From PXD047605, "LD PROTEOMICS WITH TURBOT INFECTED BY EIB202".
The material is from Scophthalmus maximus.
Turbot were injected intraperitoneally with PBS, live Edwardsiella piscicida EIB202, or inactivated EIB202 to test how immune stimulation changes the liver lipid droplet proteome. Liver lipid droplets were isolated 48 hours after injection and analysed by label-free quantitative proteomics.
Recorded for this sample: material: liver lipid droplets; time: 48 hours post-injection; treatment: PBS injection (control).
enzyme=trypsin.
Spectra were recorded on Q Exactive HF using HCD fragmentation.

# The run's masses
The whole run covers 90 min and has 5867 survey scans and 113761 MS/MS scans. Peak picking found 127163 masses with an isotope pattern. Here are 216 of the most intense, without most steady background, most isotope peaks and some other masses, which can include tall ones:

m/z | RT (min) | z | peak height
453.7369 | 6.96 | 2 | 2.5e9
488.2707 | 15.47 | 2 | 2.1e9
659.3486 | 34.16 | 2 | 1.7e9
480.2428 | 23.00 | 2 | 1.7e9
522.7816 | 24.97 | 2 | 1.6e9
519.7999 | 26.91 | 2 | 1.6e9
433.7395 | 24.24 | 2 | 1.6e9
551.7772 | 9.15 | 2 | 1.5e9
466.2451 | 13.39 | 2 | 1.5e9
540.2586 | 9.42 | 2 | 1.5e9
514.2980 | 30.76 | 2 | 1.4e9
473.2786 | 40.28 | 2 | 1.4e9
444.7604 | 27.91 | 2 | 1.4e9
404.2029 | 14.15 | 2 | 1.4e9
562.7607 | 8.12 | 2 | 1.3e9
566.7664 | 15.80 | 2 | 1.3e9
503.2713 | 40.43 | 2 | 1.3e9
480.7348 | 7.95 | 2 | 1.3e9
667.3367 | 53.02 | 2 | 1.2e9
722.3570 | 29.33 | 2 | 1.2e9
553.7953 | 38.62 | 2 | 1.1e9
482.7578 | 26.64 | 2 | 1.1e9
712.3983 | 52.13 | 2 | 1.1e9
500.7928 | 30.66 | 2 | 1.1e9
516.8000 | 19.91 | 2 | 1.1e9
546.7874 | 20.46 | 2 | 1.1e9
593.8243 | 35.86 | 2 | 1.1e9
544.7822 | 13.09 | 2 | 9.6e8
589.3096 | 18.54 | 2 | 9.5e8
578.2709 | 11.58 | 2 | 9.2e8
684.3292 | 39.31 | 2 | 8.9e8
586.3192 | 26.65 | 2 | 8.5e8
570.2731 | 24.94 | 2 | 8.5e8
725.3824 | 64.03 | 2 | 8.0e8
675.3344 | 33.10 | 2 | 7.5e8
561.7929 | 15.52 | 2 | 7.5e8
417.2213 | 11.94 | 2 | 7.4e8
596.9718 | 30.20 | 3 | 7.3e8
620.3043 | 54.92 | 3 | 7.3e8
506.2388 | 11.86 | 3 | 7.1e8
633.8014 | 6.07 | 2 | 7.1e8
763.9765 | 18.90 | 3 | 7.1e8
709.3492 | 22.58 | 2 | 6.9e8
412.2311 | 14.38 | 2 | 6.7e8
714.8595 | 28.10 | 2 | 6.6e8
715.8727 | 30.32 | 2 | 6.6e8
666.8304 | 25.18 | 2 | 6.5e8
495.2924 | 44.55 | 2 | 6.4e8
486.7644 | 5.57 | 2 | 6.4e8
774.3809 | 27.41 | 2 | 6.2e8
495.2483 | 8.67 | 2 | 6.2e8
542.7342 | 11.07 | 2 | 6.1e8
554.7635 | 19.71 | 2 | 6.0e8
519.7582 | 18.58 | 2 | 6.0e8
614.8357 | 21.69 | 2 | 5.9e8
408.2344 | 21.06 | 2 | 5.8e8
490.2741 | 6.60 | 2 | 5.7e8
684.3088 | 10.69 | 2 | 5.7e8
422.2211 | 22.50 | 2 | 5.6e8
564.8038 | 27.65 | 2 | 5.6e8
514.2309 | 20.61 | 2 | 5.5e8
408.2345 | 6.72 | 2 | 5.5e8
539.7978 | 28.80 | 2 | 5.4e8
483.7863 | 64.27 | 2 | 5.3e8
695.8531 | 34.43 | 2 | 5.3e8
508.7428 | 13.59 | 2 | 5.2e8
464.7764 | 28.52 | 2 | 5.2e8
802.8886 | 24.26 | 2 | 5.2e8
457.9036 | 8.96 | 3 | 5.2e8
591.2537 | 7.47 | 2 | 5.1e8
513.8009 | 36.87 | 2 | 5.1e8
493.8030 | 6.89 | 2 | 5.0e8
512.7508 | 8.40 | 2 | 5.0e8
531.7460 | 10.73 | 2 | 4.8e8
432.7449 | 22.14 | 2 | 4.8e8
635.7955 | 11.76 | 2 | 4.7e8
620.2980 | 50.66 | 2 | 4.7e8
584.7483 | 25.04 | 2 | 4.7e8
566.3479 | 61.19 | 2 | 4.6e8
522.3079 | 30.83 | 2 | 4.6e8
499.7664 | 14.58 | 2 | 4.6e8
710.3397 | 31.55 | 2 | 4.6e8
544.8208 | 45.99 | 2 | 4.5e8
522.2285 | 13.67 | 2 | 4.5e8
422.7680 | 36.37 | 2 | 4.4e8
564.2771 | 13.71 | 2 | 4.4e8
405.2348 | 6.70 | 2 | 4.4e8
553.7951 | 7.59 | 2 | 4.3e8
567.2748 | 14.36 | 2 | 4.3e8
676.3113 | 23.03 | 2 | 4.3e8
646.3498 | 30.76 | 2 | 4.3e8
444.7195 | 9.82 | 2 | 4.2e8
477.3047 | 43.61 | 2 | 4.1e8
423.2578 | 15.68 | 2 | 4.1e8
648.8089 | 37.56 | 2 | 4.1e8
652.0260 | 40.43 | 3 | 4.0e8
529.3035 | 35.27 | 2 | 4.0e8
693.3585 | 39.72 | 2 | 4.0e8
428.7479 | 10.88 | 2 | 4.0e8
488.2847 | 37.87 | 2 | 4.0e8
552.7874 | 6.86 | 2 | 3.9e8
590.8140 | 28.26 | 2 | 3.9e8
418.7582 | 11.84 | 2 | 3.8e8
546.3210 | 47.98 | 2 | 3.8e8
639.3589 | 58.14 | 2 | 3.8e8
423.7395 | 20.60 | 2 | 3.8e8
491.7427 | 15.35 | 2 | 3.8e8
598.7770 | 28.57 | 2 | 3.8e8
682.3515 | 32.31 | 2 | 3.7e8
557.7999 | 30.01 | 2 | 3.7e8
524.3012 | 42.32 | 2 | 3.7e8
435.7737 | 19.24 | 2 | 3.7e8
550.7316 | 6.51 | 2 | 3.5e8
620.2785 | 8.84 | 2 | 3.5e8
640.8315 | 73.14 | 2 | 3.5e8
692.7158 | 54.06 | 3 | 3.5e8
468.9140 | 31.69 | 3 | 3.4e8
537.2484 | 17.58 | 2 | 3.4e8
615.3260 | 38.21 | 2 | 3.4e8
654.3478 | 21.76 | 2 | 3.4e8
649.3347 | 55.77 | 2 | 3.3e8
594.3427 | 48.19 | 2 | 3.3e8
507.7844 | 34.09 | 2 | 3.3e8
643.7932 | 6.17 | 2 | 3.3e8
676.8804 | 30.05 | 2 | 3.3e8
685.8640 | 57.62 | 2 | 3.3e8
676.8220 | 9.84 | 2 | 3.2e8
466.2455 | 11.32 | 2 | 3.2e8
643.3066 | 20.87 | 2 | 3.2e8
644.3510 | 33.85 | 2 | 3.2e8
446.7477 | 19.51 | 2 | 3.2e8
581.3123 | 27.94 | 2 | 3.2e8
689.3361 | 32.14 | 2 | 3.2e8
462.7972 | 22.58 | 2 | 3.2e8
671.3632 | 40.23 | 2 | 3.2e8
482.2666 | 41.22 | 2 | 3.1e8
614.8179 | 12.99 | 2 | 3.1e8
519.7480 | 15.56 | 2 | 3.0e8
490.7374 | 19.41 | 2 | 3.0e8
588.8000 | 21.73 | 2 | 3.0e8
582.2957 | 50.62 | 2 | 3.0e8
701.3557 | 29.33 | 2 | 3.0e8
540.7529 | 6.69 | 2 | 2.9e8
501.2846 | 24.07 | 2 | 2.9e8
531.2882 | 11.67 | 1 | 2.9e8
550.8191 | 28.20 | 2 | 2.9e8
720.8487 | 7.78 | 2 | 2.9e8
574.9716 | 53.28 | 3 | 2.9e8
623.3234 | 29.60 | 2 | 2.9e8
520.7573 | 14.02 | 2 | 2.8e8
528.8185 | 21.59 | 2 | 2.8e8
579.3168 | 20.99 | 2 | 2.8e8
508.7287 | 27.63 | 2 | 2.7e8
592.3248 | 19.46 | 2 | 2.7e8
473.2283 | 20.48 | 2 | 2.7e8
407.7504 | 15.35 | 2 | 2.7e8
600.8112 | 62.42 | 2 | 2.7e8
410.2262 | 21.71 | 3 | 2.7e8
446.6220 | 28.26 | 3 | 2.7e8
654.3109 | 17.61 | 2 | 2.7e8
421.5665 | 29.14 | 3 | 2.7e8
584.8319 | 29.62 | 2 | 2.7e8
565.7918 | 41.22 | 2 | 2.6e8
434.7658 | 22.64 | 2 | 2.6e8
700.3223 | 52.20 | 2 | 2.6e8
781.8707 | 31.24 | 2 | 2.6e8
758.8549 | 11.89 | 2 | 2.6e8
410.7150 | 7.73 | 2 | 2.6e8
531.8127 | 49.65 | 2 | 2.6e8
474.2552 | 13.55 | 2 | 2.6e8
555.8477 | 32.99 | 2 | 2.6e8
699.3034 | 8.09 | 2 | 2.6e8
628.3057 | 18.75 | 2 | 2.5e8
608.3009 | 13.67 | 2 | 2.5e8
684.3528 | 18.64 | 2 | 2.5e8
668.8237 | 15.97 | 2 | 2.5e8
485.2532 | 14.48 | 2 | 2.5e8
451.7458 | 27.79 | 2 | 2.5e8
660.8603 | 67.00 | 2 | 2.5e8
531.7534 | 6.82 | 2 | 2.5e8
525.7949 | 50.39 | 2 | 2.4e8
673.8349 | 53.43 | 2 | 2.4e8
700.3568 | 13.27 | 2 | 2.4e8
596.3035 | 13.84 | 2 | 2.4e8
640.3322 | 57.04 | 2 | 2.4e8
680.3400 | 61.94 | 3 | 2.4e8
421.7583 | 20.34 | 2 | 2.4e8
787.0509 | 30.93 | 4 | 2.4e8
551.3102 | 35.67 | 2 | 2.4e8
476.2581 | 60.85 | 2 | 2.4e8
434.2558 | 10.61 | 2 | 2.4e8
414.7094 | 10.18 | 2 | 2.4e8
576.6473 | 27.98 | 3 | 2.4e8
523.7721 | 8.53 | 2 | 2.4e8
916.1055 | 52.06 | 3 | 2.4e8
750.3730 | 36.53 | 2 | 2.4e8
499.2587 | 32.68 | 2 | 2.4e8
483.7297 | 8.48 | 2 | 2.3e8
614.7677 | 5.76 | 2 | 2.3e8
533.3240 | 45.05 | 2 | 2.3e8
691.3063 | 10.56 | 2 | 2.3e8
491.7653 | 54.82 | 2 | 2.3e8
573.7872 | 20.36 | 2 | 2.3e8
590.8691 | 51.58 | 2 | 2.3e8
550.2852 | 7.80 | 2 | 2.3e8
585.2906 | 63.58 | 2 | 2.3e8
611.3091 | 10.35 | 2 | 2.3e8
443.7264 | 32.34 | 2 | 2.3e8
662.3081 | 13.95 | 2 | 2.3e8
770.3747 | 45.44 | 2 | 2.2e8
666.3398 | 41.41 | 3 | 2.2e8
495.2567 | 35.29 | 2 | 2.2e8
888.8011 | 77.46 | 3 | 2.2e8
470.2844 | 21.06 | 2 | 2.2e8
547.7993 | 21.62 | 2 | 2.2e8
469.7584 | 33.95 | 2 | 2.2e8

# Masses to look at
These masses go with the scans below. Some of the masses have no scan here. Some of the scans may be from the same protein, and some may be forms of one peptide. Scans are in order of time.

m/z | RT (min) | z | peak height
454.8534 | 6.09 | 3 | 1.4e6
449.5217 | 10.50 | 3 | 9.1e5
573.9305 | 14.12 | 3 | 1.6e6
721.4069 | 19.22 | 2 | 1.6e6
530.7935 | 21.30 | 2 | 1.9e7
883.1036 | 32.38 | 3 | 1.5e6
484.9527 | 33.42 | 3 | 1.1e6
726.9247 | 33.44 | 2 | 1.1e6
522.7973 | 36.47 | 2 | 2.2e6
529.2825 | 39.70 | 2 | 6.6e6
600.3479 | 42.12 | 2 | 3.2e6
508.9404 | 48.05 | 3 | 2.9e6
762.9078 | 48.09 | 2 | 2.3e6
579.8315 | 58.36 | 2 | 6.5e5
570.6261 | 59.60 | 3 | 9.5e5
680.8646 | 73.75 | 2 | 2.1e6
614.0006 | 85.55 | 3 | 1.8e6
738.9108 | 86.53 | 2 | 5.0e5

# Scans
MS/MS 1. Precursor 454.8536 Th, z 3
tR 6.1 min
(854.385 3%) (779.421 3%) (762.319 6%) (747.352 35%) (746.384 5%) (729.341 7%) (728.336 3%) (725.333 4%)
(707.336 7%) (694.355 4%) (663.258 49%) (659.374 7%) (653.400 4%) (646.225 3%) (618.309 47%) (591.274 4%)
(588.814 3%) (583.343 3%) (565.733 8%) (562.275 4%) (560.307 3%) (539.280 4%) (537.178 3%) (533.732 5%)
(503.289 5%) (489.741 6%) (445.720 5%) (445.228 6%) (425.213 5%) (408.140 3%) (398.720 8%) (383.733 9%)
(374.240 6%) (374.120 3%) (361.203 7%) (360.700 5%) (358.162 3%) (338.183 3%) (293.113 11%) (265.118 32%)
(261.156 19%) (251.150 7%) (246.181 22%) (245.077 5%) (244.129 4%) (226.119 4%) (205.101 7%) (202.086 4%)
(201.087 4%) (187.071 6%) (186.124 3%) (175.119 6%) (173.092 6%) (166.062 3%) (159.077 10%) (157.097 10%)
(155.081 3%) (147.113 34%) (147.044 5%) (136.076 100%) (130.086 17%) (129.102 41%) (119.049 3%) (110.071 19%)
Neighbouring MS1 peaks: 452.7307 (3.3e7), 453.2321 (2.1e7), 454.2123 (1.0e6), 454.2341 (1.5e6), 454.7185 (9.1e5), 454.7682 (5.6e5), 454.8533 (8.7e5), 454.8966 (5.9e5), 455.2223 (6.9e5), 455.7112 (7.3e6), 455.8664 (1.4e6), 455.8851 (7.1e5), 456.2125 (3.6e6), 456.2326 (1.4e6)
Sequence: TMM(+15.99)EEYHSYR
ID confidence: near certain
Protein: Eukaryotic translation initiation factor 3 subunit B (EIF3B, A0A8D3CIM3)
Explained peaks: 110.071 (Imm-H); 136.076 (Imm-Y); 175.119 (y1); 205.101 (a2); 338.183 (y2); 425.213 (y3); 533.732 (y8-CH4SO^2); 562.275 (y4); 565.733 (y8^2); 725.333 (y5); 854.385 (y6)
Probable co-eluting peptide: YEDEINK (2+, m/z 455.71): 147.113 (y1); 261.156 (y2); 293.113 (b2); 374.240 (y3); 408.140 (b3); 618.309 (y5); 747.352 (y6)

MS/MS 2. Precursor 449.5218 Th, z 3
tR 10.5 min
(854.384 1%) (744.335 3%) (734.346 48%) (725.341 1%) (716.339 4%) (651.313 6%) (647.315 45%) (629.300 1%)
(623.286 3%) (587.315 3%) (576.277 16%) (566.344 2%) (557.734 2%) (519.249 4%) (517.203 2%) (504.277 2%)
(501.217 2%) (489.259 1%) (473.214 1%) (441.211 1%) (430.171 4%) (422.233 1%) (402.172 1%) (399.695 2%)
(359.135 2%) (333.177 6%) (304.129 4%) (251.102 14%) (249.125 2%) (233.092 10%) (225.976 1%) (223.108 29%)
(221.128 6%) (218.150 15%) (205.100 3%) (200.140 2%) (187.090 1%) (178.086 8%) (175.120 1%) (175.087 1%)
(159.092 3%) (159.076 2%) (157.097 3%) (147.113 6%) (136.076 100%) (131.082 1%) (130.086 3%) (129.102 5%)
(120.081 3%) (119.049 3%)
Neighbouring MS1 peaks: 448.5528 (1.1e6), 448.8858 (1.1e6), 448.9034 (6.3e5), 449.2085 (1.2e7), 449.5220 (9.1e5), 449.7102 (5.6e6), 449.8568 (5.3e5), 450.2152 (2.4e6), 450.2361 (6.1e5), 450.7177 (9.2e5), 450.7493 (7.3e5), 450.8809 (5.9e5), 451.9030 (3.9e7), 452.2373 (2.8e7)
Relative to scan 1, this peptide measures about 16.00 Da lighter. Recurring here: scan 1's y1, y5 and y6. Moved by the same mass, divided by the ion's charge: that scan's y8^2 to 557.734.
Sequence: TMMEEYHSYR
ID confidence: very likely
Protein: Eukaryotic translation initiation factor 3 subunit B (EIF3B, A0A8D3CIM3)
Explained peaks: 136.076 (Imm-Y); 175.120 (y1); 205.100 (a2); 430.171 (internal EYH); 557.734 (y8^2); 725.341 (y5); 854.384 (y6)
Probable co-eluting peptide: YSAGWDAK (2+, m/z 449.21): 147.113 (y1); 218.150 (y2); 251.102 (b2); 333.177 (y3); 576.277 (y5); 647.315 (y6); 734.346 (y7)

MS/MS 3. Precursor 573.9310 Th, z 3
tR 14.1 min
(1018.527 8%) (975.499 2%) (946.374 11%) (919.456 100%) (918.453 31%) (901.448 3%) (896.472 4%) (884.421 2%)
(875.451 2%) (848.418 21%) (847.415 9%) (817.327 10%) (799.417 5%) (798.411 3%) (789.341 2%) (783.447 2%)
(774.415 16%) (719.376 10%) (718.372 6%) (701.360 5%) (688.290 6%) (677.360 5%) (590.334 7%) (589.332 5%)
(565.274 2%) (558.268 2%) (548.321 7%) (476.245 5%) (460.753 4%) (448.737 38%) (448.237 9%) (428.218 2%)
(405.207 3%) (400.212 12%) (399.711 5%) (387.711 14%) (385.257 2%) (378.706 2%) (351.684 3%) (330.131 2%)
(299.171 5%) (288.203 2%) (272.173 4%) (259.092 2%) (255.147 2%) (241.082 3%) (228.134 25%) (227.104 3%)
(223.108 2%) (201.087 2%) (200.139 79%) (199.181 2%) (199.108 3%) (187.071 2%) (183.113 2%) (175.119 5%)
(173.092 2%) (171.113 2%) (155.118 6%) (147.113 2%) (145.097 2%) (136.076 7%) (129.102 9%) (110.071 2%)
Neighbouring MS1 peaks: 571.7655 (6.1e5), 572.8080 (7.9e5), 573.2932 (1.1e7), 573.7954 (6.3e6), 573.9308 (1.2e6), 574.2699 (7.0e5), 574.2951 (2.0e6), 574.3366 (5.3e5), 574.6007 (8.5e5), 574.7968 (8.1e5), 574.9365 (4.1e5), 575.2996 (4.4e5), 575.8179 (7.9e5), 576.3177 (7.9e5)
Sequence: SREEGEEEPEYIPR
ID confidence: near certain
Protein: Si:ch73-71c20.5 (si:ch73-71c20.5, A0A8D3AMZ1)
Explained peaks: 136.076 (Imm-Y); 175.119 (y1); 255.147 (y2-NH3); 272.173 (y2); 378.706 (y6-H2O^2); 385.257 (y3); 387.711 (y6^2); 548.321 (y4); 677.360 (y5); 688.290 (b6); 774.415 (y6); 789.341 (a7); 817.327 (b7); 946.374 (b8)

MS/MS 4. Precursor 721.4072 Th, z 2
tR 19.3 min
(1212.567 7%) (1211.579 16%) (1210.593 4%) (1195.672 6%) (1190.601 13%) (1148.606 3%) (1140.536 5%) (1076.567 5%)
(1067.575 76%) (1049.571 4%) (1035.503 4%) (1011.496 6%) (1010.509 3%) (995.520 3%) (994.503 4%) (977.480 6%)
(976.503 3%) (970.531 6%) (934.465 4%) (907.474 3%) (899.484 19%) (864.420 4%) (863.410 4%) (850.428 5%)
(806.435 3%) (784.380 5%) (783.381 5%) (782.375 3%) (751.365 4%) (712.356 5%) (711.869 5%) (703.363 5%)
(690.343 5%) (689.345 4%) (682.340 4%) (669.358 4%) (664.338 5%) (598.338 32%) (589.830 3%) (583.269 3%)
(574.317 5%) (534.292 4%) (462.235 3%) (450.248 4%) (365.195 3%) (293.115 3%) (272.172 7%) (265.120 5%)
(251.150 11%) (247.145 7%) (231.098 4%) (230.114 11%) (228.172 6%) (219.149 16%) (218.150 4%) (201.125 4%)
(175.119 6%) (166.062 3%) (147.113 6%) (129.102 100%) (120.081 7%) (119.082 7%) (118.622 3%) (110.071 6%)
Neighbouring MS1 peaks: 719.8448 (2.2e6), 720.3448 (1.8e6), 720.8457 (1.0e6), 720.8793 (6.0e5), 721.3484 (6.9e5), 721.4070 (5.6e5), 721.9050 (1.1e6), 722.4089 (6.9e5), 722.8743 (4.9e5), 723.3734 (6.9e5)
Sequence: FVKPAPIDQEVAK
ID confidence: near certain
Protein: Serine--tRNA ligase, cytoplasmic (F2P81_011963, A0A6A4T061)
Explained peaks: 120.081 (Imm-F); 129.102 (y1-H2O); 147.113 (y1); 201.125 (y2-NH3); 218.150 (y2); 219.149 (a2); 247.145 (b2); 450.248 (y8^2); 534.292 (y10^2); 574.317 (y5); 583.269 (internal PIDQE); 589.830 (y11-NH3^2); 598.338 (y11^2); 682.340 (internal PIDQEV); 689.345 (y6); 899.484 (y8); 970.531 (y9); 1049.571 (y10-H2O); 1067.575 (y10); 1195.672 (y11)

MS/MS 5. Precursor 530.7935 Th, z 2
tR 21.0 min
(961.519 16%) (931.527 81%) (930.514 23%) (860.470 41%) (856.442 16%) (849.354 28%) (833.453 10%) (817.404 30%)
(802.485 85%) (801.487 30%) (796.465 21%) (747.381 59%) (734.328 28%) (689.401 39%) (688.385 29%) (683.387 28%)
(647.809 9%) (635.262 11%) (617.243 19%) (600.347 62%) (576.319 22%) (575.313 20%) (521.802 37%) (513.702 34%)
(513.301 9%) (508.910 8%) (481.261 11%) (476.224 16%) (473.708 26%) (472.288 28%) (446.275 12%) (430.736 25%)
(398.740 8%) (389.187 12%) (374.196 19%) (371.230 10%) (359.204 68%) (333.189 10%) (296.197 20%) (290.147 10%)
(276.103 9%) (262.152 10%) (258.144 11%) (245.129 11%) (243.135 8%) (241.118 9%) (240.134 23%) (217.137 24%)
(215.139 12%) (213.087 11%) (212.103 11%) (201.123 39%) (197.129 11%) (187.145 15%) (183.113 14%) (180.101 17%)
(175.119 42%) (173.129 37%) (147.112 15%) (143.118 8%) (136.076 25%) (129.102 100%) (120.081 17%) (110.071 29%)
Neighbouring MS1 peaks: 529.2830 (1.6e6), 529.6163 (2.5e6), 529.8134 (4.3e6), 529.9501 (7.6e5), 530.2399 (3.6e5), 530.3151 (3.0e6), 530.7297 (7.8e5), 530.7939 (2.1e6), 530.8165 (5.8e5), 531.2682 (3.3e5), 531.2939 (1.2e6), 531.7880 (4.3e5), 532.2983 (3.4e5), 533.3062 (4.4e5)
Sequence: VTLM(+15.99)QLPSR
ID confidence: near certain
Protein: Eukaryotic translation initiation factor 3 subunit B (EIF3B, A0A8D3CIM3)
Explained peaks: 173.129 (a2); 175.119 (y1); 183.113 (b2-H2O); 201.123 (b2); 262.152 (y2); 296.197 (b3-H2O); 359.204 (y3); 374.196 (y6^2); 389.187 (internal LM(+15.99)Q); 398.740 (y7-CH4SO^2); 430.736 (y7^2); 472.288 (y4); 481.261 (y8^2); 600.347 (y5); 683.387 (y6-CH4SO); 747.381 (y6); 796.465 (y7-CH4SO); 860.470 (y7); 961.519 (y8)
Probable co-eluting peptide: KELLELASR (2+, m/z 529.81): 258.144 (b2); 333.189 (y3); 371.230 (b3); 446.275 (y4); 575.313 (y5); 801.487 (y7)

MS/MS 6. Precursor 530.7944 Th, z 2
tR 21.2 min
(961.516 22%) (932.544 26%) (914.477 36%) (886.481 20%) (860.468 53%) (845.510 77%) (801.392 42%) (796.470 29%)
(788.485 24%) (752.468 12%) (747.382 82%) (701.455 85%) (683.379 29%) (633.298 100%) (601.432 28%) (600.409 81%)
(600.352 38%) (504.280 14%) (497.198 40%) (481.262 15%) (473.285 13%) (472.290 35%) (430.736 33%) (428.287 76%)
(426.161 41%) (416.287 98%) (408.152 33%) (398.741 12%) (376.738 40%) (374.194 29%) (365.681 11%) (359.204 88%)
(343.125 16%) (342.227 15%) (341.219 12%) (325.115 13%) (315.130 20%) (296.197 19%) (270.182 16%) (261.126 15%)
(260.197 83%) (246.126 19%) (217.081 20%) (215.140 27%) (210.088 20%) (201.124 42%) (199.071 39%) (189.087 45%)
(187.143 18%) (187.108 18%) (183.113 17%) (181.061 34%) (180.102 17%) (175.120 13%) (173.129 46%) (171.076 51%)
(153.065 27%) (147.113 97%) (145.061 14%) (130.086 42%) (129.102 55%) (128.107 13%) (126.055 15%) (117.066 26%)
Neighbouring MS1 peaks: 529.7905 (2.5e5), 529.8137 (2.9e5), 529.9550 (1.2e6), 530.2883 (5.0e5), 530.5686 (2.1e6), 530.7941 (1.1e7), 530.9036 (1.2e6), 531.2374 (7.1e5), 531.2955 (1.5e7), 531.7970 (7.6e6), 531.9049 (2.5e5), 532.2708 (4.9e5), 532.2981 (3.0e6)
The same precursor as scan 5 and at about the same time. Shared peaks include scan 5's y4, y5, y6, y6^2, y7, y7^2, y8 and y8^2.
Sequence: VTLM(+15.99)QLPSR
ID confidence: near certain
Protein: Eukaryotic translation initiation factor 3 subunit B (EIF3B, A0A8D3CIM3)
Explained peaks: 173.129 (a2); 175.120 (y1); 183.113 (b2-H2O); 201.124 (b2); 296.197 (b3-H2O); 359.204 (y3); 365.681 (y6-NH3^2); 374.194 (y6^2); 398.741 (y7-CH4SO^2); 430.736 (y7^2); 472.290 (y4); 481.262 (y8^2); 600.352 (y5); 747.382 (y6); 796.470 (y7-CH4SO); 860.468 (y7); 886.481 (b8); 961.516 (y8)

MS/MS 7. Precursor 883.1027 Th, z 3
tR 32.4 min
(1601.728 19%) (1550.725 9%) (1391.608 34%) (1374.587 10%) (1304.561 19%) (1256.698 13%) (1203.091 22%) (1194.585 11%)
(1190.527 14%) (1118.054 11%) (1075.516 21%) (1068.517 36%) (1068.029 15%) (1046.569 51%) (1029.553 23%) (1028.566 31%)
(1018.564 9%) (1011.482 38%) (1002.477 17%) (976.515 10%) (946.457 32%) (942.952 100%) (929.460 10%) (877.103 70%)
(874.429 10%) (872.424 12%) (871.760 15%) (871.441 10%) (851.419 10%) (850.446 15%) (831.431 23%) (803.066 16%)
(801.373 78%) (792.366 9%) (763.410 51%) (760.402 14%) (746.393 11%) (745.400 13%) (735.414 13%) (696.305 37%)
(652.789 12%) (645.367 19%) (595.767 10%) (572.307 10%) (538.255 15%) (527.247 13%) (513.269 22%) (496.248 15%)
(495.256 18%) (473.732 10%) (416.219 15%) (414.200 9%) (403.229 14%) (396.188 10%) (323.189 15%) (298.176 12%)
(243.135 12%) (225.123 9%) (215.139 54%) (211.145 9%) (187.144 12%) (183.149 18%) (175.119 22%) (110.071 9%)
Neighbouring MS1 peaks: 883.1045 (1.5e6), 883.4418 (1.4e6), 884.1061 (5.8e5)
Sequence: EIGNVLHPSVPISNDEDADNKVER
ID confidence: near certain
Protein: Serine--tRNA ligase, cytoplasmic (F2P81_011963, A0A6A4T061)
Explained peaks: 110.071 (Imm-H); 175.119 (y1); 183.149 (internal PI-CO); 211.145 (internal PI); 215.139 (a2); 225.123 (b2-H2O); 243.135 (b2); 298.176 (internal PIS); 323.189 (y5^2); 396.188 (b4-H2O); 403.229 (y3); 414.200 (b4); 416.219 (y7^2); 473.732 (y8^2); 495.256 (b5-H2O); 513.269 (b5); 527.247 (internal PISND); 538.255 (y9^2); 572.307 (b11^2); 595.767 (y10^2); 645.367 (y5); 652.789 (y11^2); 696.305 (y12^2); 735.414 (a7); 745.400 (b7-H2O); 746.393 (b7-NH3); 760.402 (y6); 763.410 (b7); 792.366 (y14-H2O^2); 801.373 (y14^2); 831.431 (y7); 851.419 (b16^2); 877.103 (p-H2O^3); 942.952 (y17^2); 946.457 (y8); 1002.477 (y18-H2O^2); 1011.482 (y18^2); 1018.564 (a10); 1028.566 (b10-H2O); 1046.569 (b10); 1068.029 (y19^2); 1075.516 (y9); 1190.527 (y10); 1194.585 (y22-NH3^2); 1203.091 (y22^2); 1256.698 (b12); 1304.561 (y11); 1374.587 (y12-NH3); 1391.608 (y12); 1601.728 (y14)

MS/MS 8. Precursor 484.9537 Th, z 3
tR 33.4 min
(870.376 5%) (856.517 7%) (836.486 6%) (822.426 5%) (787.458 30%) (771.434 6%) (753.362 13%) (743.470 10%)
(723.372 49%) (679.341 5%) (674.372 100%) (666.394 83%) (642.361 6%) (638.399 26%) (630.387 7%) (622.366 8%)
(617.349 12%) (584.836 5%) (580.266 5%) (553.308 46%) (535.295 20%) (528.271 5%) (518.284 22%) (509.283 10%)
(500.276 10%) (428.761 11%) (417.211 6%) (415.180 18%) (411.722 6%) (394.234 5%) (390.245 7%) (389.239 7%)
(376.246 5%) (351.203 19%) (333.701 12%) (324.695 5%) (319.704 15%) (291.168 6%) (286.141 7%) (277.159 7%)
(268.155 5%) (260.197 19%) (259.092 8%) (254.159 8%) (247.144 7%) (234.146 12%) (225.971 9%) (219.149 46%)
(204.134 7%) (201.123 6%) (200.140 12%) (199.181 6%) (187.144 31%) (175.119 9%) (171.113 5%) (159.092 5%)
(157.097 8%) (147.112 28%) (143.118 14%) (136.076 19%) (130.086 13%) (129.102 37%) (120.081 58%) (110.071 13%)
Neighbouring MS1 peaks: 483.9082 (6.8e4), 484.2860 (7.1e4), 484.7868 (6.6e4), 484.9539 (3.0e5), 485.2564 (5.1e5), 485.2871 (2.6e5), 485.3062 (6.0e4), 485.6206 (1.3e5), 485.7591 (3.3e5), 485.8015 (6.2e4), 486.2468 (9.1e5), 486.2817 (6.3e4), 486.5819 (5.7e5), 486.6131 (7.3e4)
Sequence: PRPTTLLGVEEIK
ID confidence: near certain
Protein: Eukaryotic translation initiation factor 3 subunit B (EIF3B, A0A8D3CIM3)
Explained peaks: 129.102 (y1-H2O); 130.086 (y1-NH3); 143.118 (internal LG-CO); 147.112 (y1); 157.097 (internal GV); 171.113 (internal LG); 254.159 (b2); 259.092 (internal EE); 260.197 (y2); 268.155 (b5-H2O^2); 277.159 (b5^2); 286.141 (internal GVE); 324.695 (b6-H2O^2); 333.701 (b6^2); 389.239 (y3); 390.245 (b7^2); 394.234 (y7^2); 415.180 (internal GVEE); 500.276 (y4-H2O); 518.284 (y4); 535.295 (b5-H2O); 553.308 (b5); 617.349 (y5); 638.399 (a6); 666.394 (b6); 674.372 (y6); 787.458 (y7); 836.486 (b8)

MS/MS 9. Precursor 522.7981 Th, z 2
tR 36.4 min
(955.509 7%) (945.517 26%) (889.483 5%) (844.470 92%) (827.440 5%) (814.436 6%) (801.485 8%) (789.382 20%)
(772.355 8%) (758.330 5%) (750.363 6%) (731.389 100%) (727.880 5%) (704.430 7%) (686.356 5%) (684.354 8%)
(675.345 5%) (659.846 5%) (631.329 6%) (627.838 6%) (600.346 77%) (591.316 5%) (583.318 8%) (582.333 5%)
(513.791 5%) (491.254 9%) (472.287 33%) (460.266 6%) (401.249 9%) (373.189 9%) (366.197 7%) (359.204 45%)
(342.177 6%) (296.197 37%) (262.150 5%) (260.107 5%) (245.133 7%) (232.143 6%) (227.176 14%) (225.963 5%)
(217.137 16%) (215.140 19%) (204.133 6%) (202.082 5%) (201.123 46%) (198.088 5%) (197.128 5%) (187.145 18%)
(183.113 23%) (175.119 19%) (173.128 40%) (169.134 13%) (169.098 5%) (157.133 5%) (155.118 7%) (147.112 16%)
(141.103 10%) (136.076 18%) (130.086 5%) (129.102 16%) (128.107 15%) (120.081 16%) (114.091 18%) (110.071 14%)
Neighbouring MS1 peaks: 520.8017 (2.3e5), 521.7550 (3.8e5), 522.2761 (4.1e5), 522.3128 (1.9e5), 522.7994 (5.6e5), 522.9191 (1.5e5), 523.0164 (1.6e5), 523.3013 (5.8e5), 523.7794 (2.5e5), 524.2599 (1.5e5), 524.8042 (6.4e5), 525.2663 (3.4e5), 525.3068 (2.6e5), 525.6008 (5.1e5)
Against scan 5, this peptide measures about 15.99 Da lighter. Shared peaks include that scan's b2, y1, y2, y3, y4 and y5. Moved by the same mass, divided by the ion's charge: that scan's y6 to 731.389, y6^2 to 366.197, y7 to 844.470, y8 to 945.517.
Sequence: VTLMQLPSR
ID confidence: near certain
Protein: Eukaryotic translation initiation factor 3 subunit B (EIF3B, A0A8D3CIM3)
Explained peaks: 173.128 (a2); 175.119 (y1); 183.113 (b2-H2O); 187.145 (internal TL-CO); 197.128 (internal TL-H2O); 201.123 (b2); 215.140 (internal TL); 217.137 (internal LM-CO); 245.133 (internal LM); 260.107 (internal MQ); 262.150 (y2); 296.197 (b3-H2O); 342.177 (y3-NH3); 359.204 (y3); 366.197 (y6^2); 373.189 (internal LMQ); 472.287 (y4); 513.791 (p-H2O^2); 582.333 (y5-H2O); 583.318 (y5-NH3); 600.346 (y5); 731.389 (y6); 827.440 (y7-NH3); 844.470 (y7); 945.517 (y8)

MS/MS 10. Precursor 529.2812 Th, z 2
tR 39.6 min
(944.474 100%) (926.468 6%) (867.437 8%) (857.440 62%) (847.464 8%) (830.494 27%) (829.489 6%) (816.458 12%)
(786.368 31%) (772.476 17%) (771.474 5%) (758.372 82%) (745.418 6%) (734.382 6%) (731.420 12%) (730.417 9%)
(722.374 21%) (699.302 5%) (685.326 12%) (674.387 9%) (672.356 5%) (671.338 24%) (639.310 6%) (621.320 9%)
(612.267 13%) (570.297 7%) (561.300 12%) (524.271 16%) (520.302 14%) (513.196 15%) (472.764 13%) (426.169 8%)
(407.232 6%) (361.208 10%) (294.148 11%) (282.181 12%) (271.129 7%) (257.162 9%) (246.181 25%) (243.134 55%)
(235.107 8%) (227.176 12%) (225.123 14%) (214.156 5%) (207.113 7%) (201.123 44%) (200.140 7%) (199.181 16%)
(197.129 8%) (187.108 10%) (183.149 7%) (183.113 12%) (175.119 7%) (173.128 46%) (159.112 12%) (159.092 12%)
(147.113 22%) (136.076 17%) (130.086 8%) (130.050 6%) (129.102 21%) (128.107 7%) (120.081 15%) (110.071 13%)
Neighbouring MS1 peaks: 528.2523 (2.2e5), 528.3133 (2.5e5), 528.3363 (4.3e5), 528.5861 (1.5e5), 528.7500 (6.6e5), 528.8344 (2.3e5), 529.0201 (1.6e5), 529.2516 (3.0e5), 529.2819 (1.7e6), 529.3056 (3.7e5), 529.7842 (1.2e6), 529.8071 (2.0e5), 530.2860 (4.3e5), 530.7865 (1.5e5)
Sequence: ISVSFYDVK
ID confidence: near certain
Protein: Eukaryotic translation initiation factor 3 subunit B (EIF3B, A0A8D3CIM3)
Explained peaks: 120.081 (Imm-F); 129.102 (y1-H2O); 130.086 (y1-NH3); 136.076 (Imm-Y); 147.113 (y1); 159.112 (internal SV-CO); 173.128 (a2); 183.113 (b2-H2O); 187.108 (internal SV); 201.123 (b2); 207.113 (internal SF-CO); 235.107 (internal SF); 246.181 (y2); 282.181 (b3-H2O); 361.208 (y3); 426.169 (internal FYD); 513.196 (internal SFYD); 524.271 (y4); 671.338 (y5); 758.372 (y6); 857.440 (y7); 926.468 (y8-H2O); 944.474 (y8)

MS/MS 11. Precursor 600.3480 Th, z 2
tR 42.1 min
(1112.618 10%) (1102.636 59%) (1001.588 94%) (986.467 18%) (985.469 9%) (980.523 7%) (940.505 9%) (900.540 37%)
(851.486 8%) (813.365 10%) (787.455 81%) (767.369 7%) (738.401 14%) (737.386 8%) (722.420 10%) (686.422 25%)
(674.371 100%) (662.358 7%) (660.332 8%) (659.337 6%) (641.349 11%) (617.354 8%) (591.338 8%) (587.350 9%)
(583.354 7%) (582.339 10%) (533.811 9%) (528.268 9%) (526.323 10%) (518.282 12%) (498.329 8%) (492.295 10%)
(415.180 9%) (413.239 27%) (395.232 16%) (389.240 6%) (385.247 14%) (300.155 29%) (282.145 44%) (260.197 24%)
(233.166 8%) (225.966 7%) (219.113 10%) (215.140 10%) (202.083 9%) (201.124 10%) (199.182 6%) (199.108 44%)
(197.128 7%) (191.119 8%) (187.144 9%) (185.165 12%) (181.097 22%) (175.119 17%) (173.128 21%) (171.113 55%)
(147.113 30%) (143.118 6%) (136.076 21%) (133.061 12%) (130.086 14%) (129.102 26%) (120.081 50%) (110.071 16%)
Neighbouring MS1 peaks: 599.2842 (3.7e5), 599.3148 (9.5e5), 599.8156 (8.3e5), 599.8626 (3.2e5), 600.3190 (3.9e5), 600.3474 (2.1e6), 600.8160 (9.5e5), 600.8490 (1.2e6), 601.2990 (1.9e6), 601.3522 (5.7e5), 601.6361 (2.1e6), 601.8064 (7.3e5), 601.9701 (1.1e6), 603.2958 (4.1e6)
Against scan 8, the neutral mass is about 253.16 Da lighter. Shared peaks include scan 8's y1, y2, y3, y4, y5, y6 and y7. Shifted by that mass: scan 8's b5 to 300.155 (b3 here), b6 to 413.239 (b4 here).
Sequence: PTTLLGVEEIK
ID confidence: near certain
Protein: Eukaryotic translation initiation factor 3 subunit B (EIF3B, A0A8D3CIM3)
Explained peaks: 129.102 (y1-H2O); 130.086 (y1-NH3); 147.113 (y1); 171.113 (a2); 181.097 (b2-H2O); 187.144 (internal TL-CO); 197.128 (internal TL-H2O); 199.108 (b2); 215.140 (internal TL); 260.197 (y2); 282.145 (b3-H2O); 300.155 (b3); 385.247 (a4); 389.240 (y3); 395.232 (b4-H2O); 413.239 (b4); 415.180 (internal GVEE); 492.295 (y9-H2O^2); 498.329 (a5); 518.282 (y4); 526.323 (b5); 591.338 (p-H2O^2); 617.354 (y5); 674.371 (y6); 787.455 (y7); 900.540 (y8); 940.505 (b9); 1001.588 (y9); 1102.636 (y10)

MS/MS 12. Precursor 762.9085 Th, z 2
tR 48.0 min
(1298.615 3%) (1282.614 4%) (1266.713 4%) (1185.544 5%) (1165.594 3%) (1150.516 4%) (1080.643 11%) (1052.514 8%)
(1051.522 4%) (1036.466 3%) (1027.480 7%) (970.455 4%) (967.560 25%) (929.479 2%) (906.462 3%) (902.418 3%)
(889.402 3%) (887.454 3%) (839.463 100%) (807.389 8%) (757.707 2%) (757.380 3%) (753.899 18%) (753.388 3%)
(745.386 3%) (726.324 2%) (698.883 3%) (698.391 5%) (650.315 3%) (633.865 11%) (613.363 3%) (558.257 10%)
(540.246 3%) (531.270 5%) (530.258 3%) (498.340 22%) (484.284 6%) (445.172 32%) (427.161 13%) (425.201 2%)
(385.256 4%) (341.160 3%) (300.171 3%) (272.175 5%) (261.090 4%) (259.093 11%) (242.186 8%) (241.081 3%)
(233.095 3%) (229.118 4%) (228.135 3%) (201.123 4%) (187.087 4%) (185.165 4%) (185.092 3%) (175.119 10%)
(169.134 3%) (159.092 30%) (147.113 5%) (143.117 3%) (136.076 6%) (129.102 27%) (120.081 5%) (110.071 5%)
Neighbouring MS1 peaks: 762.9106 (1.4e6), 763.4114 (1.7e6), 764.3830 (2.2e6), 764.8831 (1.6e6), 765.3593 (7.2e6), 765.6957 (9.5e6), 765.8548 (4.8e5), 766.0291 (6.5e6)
Sequence: EEWLKPEDLPIR
ID confidence: near certain
Protein: Serine--tRNA ligase, cytoplasmic (F2P81_011963, A0A6A4T061)
Explained peaks: 159.092 (Imm-W); 175.119 (y1); 201.123 (internal DL-CO); 229.118 (internal DL); 241.081 (b2-H2O); 242.186 (internal LK); 259.093 (b2); 272.175 (internal WL-CO); 300.171 (internal WL); 385.256 (y3); 427.161 (b3-H2O); 445.172 (b3); 484.284 (y8^2); 498.340 (y4); 530.258 (a4); 540.246 (b4-H2O); 558.257 (b4); 613.363 (y5); 633.865 (y10^2); 698.391 (y11^2); 753.899 (p-H2O^2); 839.463 (y7); 967.560 (y8); 1027.480 (b8); 1080.643 (y9); 1266.713 (y10)

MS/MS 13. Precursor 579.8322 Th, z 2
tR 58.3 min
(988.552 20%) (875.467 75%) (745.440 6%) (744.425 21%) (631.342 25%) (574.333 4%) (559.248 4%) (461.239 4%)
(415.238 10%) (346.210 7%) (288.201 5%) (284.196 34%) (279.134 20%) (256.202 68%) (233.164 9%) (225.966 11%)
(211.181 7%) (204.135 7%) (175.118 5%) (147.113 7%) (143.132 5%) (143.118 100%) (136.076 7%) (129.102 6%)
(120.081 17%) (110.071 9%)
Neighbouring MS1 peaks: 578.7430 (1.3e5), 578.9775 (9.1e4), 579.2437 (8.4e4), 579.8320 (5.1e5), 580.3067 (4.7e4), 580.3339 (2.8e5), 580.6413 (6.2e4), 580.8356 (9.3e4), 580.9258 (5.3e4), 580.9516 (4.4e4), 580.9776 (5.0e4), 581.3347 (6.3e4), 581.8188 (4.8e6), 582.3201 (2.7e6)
Sequence: unidentified

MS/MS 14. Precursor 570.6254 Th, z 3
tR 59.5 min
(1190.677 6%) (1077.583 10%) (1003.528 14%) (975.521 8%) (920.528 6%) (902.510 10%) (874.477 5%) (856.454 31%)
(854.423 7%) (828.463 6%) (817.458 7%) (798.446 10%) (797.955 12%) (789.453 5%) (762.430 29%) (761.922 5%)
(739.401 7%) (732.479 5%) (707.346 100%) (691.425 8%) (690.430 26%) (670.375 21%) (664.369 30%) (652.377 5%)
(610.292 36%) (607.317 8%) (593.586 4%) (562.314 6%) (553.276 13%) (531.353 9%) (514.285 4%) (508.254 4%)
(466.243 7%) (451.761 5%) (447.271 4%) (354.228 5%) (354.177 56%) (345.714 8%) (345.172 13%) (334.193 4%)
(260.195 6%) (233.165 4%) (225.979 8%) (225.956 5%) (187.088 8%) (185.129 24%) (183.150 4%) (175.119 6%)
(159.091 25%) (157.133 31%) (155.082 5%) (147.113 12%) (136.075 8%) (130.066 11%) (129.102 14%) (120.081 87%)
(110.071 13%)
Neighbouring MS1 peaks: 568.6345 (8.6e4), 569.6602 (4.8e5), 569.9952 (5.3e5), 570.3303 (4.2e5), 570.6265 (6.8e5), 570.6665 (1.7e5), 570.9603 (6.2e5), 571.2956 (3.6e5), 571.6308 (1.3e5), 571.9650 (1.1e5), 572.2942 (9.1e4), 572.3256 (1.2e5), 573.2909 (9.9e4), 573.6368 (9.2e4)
Sequence: KLDLEAWFPGSGAYR
ID confidence: near certain
Protein: Serine--tRNA ligase, cytoplasmic (F2P81_011963, A0A6A4T061)
Explained peaks: 120.081 (Imm-F); 136.075 (Imm-Y); 155.082 (internal PG); 159.091 (Imm-W); 175.119 (y1); 345.172 (y7-H2O^2); 354.177 (y7^2); 466.243 (y4); 553.276 (y5); 610.292 (y6); 652.377 (b6-H2O); 670.375 (b6); 707.346 (y7); 828.463 (a7); 854.423 (y8); 856.454 (b7); 1003.528 (b8)

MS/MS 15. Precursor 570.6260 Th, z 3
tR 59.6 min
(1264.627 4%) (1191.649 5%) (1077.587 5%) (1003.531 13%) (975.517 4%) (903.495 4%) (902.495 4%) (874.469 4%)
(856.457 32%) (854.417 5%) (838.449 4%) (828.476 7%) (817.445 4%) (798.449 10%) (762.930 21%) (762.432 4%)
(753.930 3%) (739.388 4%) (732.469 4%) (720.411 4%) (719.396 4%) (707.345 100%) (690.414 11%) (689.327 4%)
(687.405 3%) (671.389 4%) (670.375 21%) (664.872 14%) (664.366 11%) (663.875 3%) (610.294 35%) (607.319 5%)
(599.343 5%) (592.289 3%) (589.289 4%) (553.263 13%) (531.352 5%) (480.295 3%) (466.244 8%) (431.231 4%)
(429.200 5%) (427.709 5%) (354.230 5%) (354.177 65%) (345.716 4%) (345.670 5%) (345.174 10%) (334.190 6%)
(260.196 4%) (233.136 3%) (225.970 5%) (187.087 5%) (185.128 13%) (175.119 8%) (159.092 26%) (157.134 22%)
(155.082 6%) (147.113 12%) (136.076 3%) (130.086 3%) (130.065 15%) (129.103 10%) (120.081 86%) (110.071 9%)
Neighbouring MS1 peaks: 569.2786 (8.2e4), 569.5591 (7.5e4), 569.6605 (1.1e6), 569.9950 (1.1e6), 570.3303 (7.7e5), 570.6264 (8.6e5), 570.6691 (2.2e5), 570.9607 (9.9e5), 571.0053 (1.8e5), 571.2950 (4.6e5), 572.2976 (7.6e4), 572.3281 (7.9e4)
Same precursor as scan 14 and at about the same time. Recurring here: that scan's b8, y1, y4, y5, y6, y7, y7^2 and y8.
Sequence: KLDLEAWFPGSGAYR
ID confidence: near certain
Protein: Serine--tRNA ligase, cytoplasmic (F2P81_011963, A0A6A4T061)
Explained peaks: 120.081 (Imm-F); 136.076 (Imm-Y); 155.082 (internal PG); 159.092 (Imm-W); 175.119 (y1); 345.174 (y7-H2O^2); 345.670 (y7-NH3^2); 354.177 (y7^2); 427.709 (y8^2); 429.200 (internal DLEA); 466.244 (y4); 553.263 (y5); 592.289 (y6-H2O); 599.343 (b5); 610.294 (y6); 670.375 (b6); 689.327 (y7-H2O); 707.345 (y7); 838.449 (b7-H2O); 854.417 (y8); 856.457 (b7); 1003.531 (b8)

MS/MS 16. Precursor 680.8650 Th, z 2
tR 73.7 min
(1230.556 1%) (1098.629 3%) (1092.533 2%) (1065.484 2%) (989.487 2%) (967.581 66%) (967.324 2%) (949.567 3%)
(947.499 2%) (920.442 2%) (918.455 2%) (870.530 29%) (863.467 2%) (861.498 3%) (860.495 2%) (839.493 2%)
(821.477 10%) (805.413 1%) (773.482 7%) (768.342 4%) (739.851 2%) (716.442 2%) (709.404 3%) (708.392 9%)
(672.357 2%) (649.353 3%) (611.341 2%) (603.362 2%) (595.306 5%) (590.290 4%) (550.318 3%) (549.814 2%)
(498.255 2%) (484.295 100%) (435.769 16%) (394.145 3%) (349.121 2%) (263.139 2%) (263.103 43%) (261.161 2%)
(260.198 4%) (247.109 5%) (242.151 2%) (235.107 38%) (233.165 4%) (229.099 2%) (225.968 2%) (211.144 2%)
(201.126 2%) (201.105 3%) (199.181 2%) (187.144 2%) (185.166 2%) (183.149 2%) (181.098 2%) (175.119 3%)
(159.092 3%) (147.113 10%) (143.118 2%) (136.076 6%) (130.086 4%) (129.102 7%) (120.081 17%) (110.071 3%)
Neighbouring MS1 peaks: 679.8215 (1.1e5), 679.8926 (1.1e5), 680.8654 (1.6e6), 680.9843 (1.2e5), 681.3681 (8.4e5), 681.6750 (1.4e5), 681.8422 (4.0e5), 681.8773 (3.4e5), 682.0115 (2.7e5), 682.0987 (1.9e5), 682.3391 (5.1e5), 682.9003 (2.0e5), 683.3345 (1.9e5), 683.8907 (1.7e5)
Sequence: DFMPPGLTEIIK
ID confidence: near certain
Protein: Serine--tRNA ligase, cytoplasmic (F2P81_011963, A0A6A4T061)
Explained peaks: 120.081 (Imm-F); 129.102 (y1-H2O); 130.086 (y1-NH3); 147.113 (y1); 201.105 (internal MP-CO); 229.099 (internal MP); 235.107 (a2); 260.198 (y2); 263.103 (b2); 394.145 (b3); 435.769 (y8^2); 484.295 (y9^2); 498.255 (internal PGLTE); 549.814 (y10^2); 550.318 (y10^2+i); 595.306 (internal PPGLTE); 611.341 (internal PGLTEI); 672.357 (p-NH3^2); 773.482 (y7); 870.530 (y8); 949.567 (y9-H2O); 967.581 (y9); 1098.629 (y10)

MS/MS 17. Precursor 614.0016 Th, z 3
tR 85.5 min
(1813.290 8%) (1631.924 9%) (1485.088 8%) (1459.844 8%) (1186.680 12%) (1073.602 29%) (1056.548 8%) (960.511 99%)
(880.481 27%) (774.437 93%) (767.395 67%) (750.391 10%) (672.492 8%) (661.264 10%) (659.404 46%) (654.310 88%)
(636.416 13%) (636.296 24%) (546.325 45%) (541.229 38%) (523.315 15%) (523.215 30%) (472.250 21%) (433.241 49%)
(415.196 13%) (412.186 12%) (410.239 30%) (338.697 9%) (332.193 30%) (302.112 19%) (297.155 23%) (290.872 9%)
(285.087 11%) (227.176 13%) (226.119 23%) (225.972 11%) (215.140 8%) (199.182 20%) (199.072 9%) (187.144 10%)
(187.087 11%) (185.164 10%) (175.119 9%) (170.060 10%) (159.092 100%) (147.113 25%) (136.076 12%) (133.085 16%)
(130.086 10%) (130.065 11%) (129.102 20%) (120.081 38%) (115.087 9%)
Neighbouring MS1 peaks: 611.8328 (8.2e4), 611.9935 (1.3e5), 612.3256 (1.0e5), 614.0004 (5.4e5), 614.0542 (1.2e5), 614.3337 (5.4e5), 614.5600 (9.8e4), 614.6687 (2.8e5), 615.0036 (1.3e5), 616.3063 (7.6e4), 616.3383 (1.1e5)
Sequence: EDPQAIIIWDILTGQK
ID confidence: near certain
Protein: Eukaryotic translation initiation factor 3 subunit B (EIF3B, A0A8D3CIM3)
Explained peaks: 129.102 (y1-H2O); 130.086 (y1-NH3); 147.113 (y1); 159.092 (Imm-W); 187.144 (internal LT-CO); 199.182 (internal II-CO); 215.140 (internal LT); 226.119 (internal PQ); 227.176 (internal II); 297.155 (internal PQA); 302.112 (internal WD); 332.193 (y3); 410.239 (internal PQAI); 412.186 (internal DPQA); 415.196 (internal IWD); 433.241 (y4); 472.250 (y8-NH3^2); 523.215 (b5-H2O); 541.229 (b5); 546.325 (y5); 636.296 (b6-H2O); 654.310 (b6); 659.404 (y6); 767.395 (b7); 774.437 (y7); 880.481 (b8); 960.511 (y8); 1073.602 (y9); 1186.680 (y10)

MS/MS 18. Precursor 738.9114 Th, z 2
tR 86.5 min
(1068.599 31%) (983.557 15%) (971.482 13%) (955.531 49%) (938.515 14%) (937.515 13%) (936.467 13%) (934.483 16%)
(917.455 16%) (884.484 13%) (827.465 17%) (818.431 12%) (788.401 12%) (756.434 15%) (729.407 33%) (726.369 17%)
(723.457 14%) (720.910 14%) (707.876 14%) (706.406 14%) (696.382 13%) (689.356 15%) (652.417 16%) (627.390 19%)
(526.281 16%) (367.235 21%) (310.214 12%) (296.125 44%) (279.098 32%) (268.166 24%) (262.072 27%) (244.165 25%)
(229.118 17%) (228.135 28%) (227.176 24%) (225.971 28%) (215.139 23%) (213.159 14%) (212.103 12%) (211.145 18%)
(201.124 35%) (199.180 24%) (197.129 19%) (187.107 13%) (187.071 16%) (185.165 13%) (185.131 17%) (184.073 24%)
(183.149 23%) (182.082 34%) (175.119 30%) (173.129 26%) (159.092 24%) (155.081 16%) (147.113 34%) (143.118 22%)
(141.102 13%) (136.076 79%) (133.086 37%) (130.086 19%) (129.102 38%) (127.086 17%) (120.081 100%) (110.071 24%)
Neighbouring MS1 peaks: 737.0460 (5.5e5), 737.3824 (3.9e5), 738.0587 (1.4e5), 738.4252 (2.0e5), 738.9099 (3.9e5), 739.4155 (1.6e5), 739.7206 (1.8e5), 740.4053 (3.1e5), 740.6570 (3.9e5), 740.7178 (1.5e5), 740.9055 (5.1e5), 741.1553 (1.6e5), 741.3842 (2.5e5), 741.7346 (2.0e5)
Sequence: GPLVFLEQALINY
ID confidence: near certain
Protein: Serine--tRNA ligase, cytoplasmic (F2P81_011963, A0A6A4T061)
Explained peaks: 120.081 (Imm-F); 127.086 (a2); 136.076 (Imm-Y); 155.081 (b2); 182.082 (y1); 268.166 (b3); 279.098 (y2-NH3); 296.125 (y2); 310.214 (internal PLV); 367.235 (b4); 627.390 (b6); 756.434 (b7); 884.484 (b8); 937.515 (b9-H2O); 938.515 (b9-NH3); 955.531 (b9); 1068.599 (b10)

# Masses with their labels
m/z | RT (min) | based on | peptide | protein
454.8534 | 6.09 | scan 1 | TMM(+15.99)EEYHSYR | EIF3B
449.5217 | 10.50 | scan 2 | TMMEEYHSYR | EIF3B
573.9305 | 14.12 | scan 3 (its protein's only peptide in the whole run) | SREEGEEEPEYIPR | si:ch73-71c20.5 (rests on one peptide)
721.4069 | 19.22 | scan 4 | FVKPAPIDQEVAK | Serine--tRNA ligase, cytoplasmic (A0A6A4T061)
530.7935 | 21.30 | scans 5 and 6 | VTLM(+15.99)QLPSR | EIF3B
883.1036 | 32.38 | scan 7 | EIGNVLHPSVPISNDEDADNKVER | Serine--tRNA ligase, cytoplasmic (A0A6A4T061)
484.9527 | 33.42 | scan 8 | PRPTTLLGVEEIK | EIF3B
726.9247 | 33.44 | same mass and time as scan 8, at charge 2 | PRPTTLLGVEEIK | EIF3B
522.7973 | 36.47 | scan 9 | VTLMQLPSR | EIF3B
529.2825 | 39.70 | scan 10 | ISVSFYDVK | EIF3B
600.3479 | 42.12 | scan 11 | PTTLLGVEEIK | EIF3B
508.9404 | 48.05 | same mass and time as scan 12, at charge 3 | EEWLKPEDLPIR | Serine--tRNA ligase, cytoplasmic (A0A6A4T061)
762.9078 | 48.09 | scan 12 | EEWLKPEDLPIR | Serine--tRNA ligase, cytoplasmic (A0A6A4T061)
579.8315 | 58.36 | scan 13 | not assigned | -
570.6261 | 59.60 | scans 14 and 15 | KLDLEAWFPGSGAYR | Serine--tRNA ligase, cytoplasmic (A0A6A4T061)
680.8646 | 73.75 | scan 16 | DFMPPGLTEIIK | Serine--tRNA ligase, cytoplasmic (A0A6A4T061)
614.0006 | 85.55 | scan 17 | EDPQAIIIWDILTGQK | EIF3B
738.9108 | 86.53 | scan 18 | GPLVFLEQALINY | Serine--tRNA ligase, cytoplasmic (A0A6A4T061)

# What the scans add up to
- Scans 1, 2, 5, 6, 8, 9, 10, 11 and 17: 6 peptides of Eukaryotic translation initiation factor 3 subunit B (EIF3B, A0A8D3CIM3). These scans cover residues 321-336, 413-421, 507-515, 626-638 and 672-681 of its 733 residues.
- Scans 4, 7, 12, 14, 15, 16 and 18: 6 peptides of Serine--tRNA ligase, cytoplasmic (F2P81_011963, A0A6A4T061). These scans cover residues 134-157, 198-210, 282-293, 376-390 and 458-482 of its 516 residues.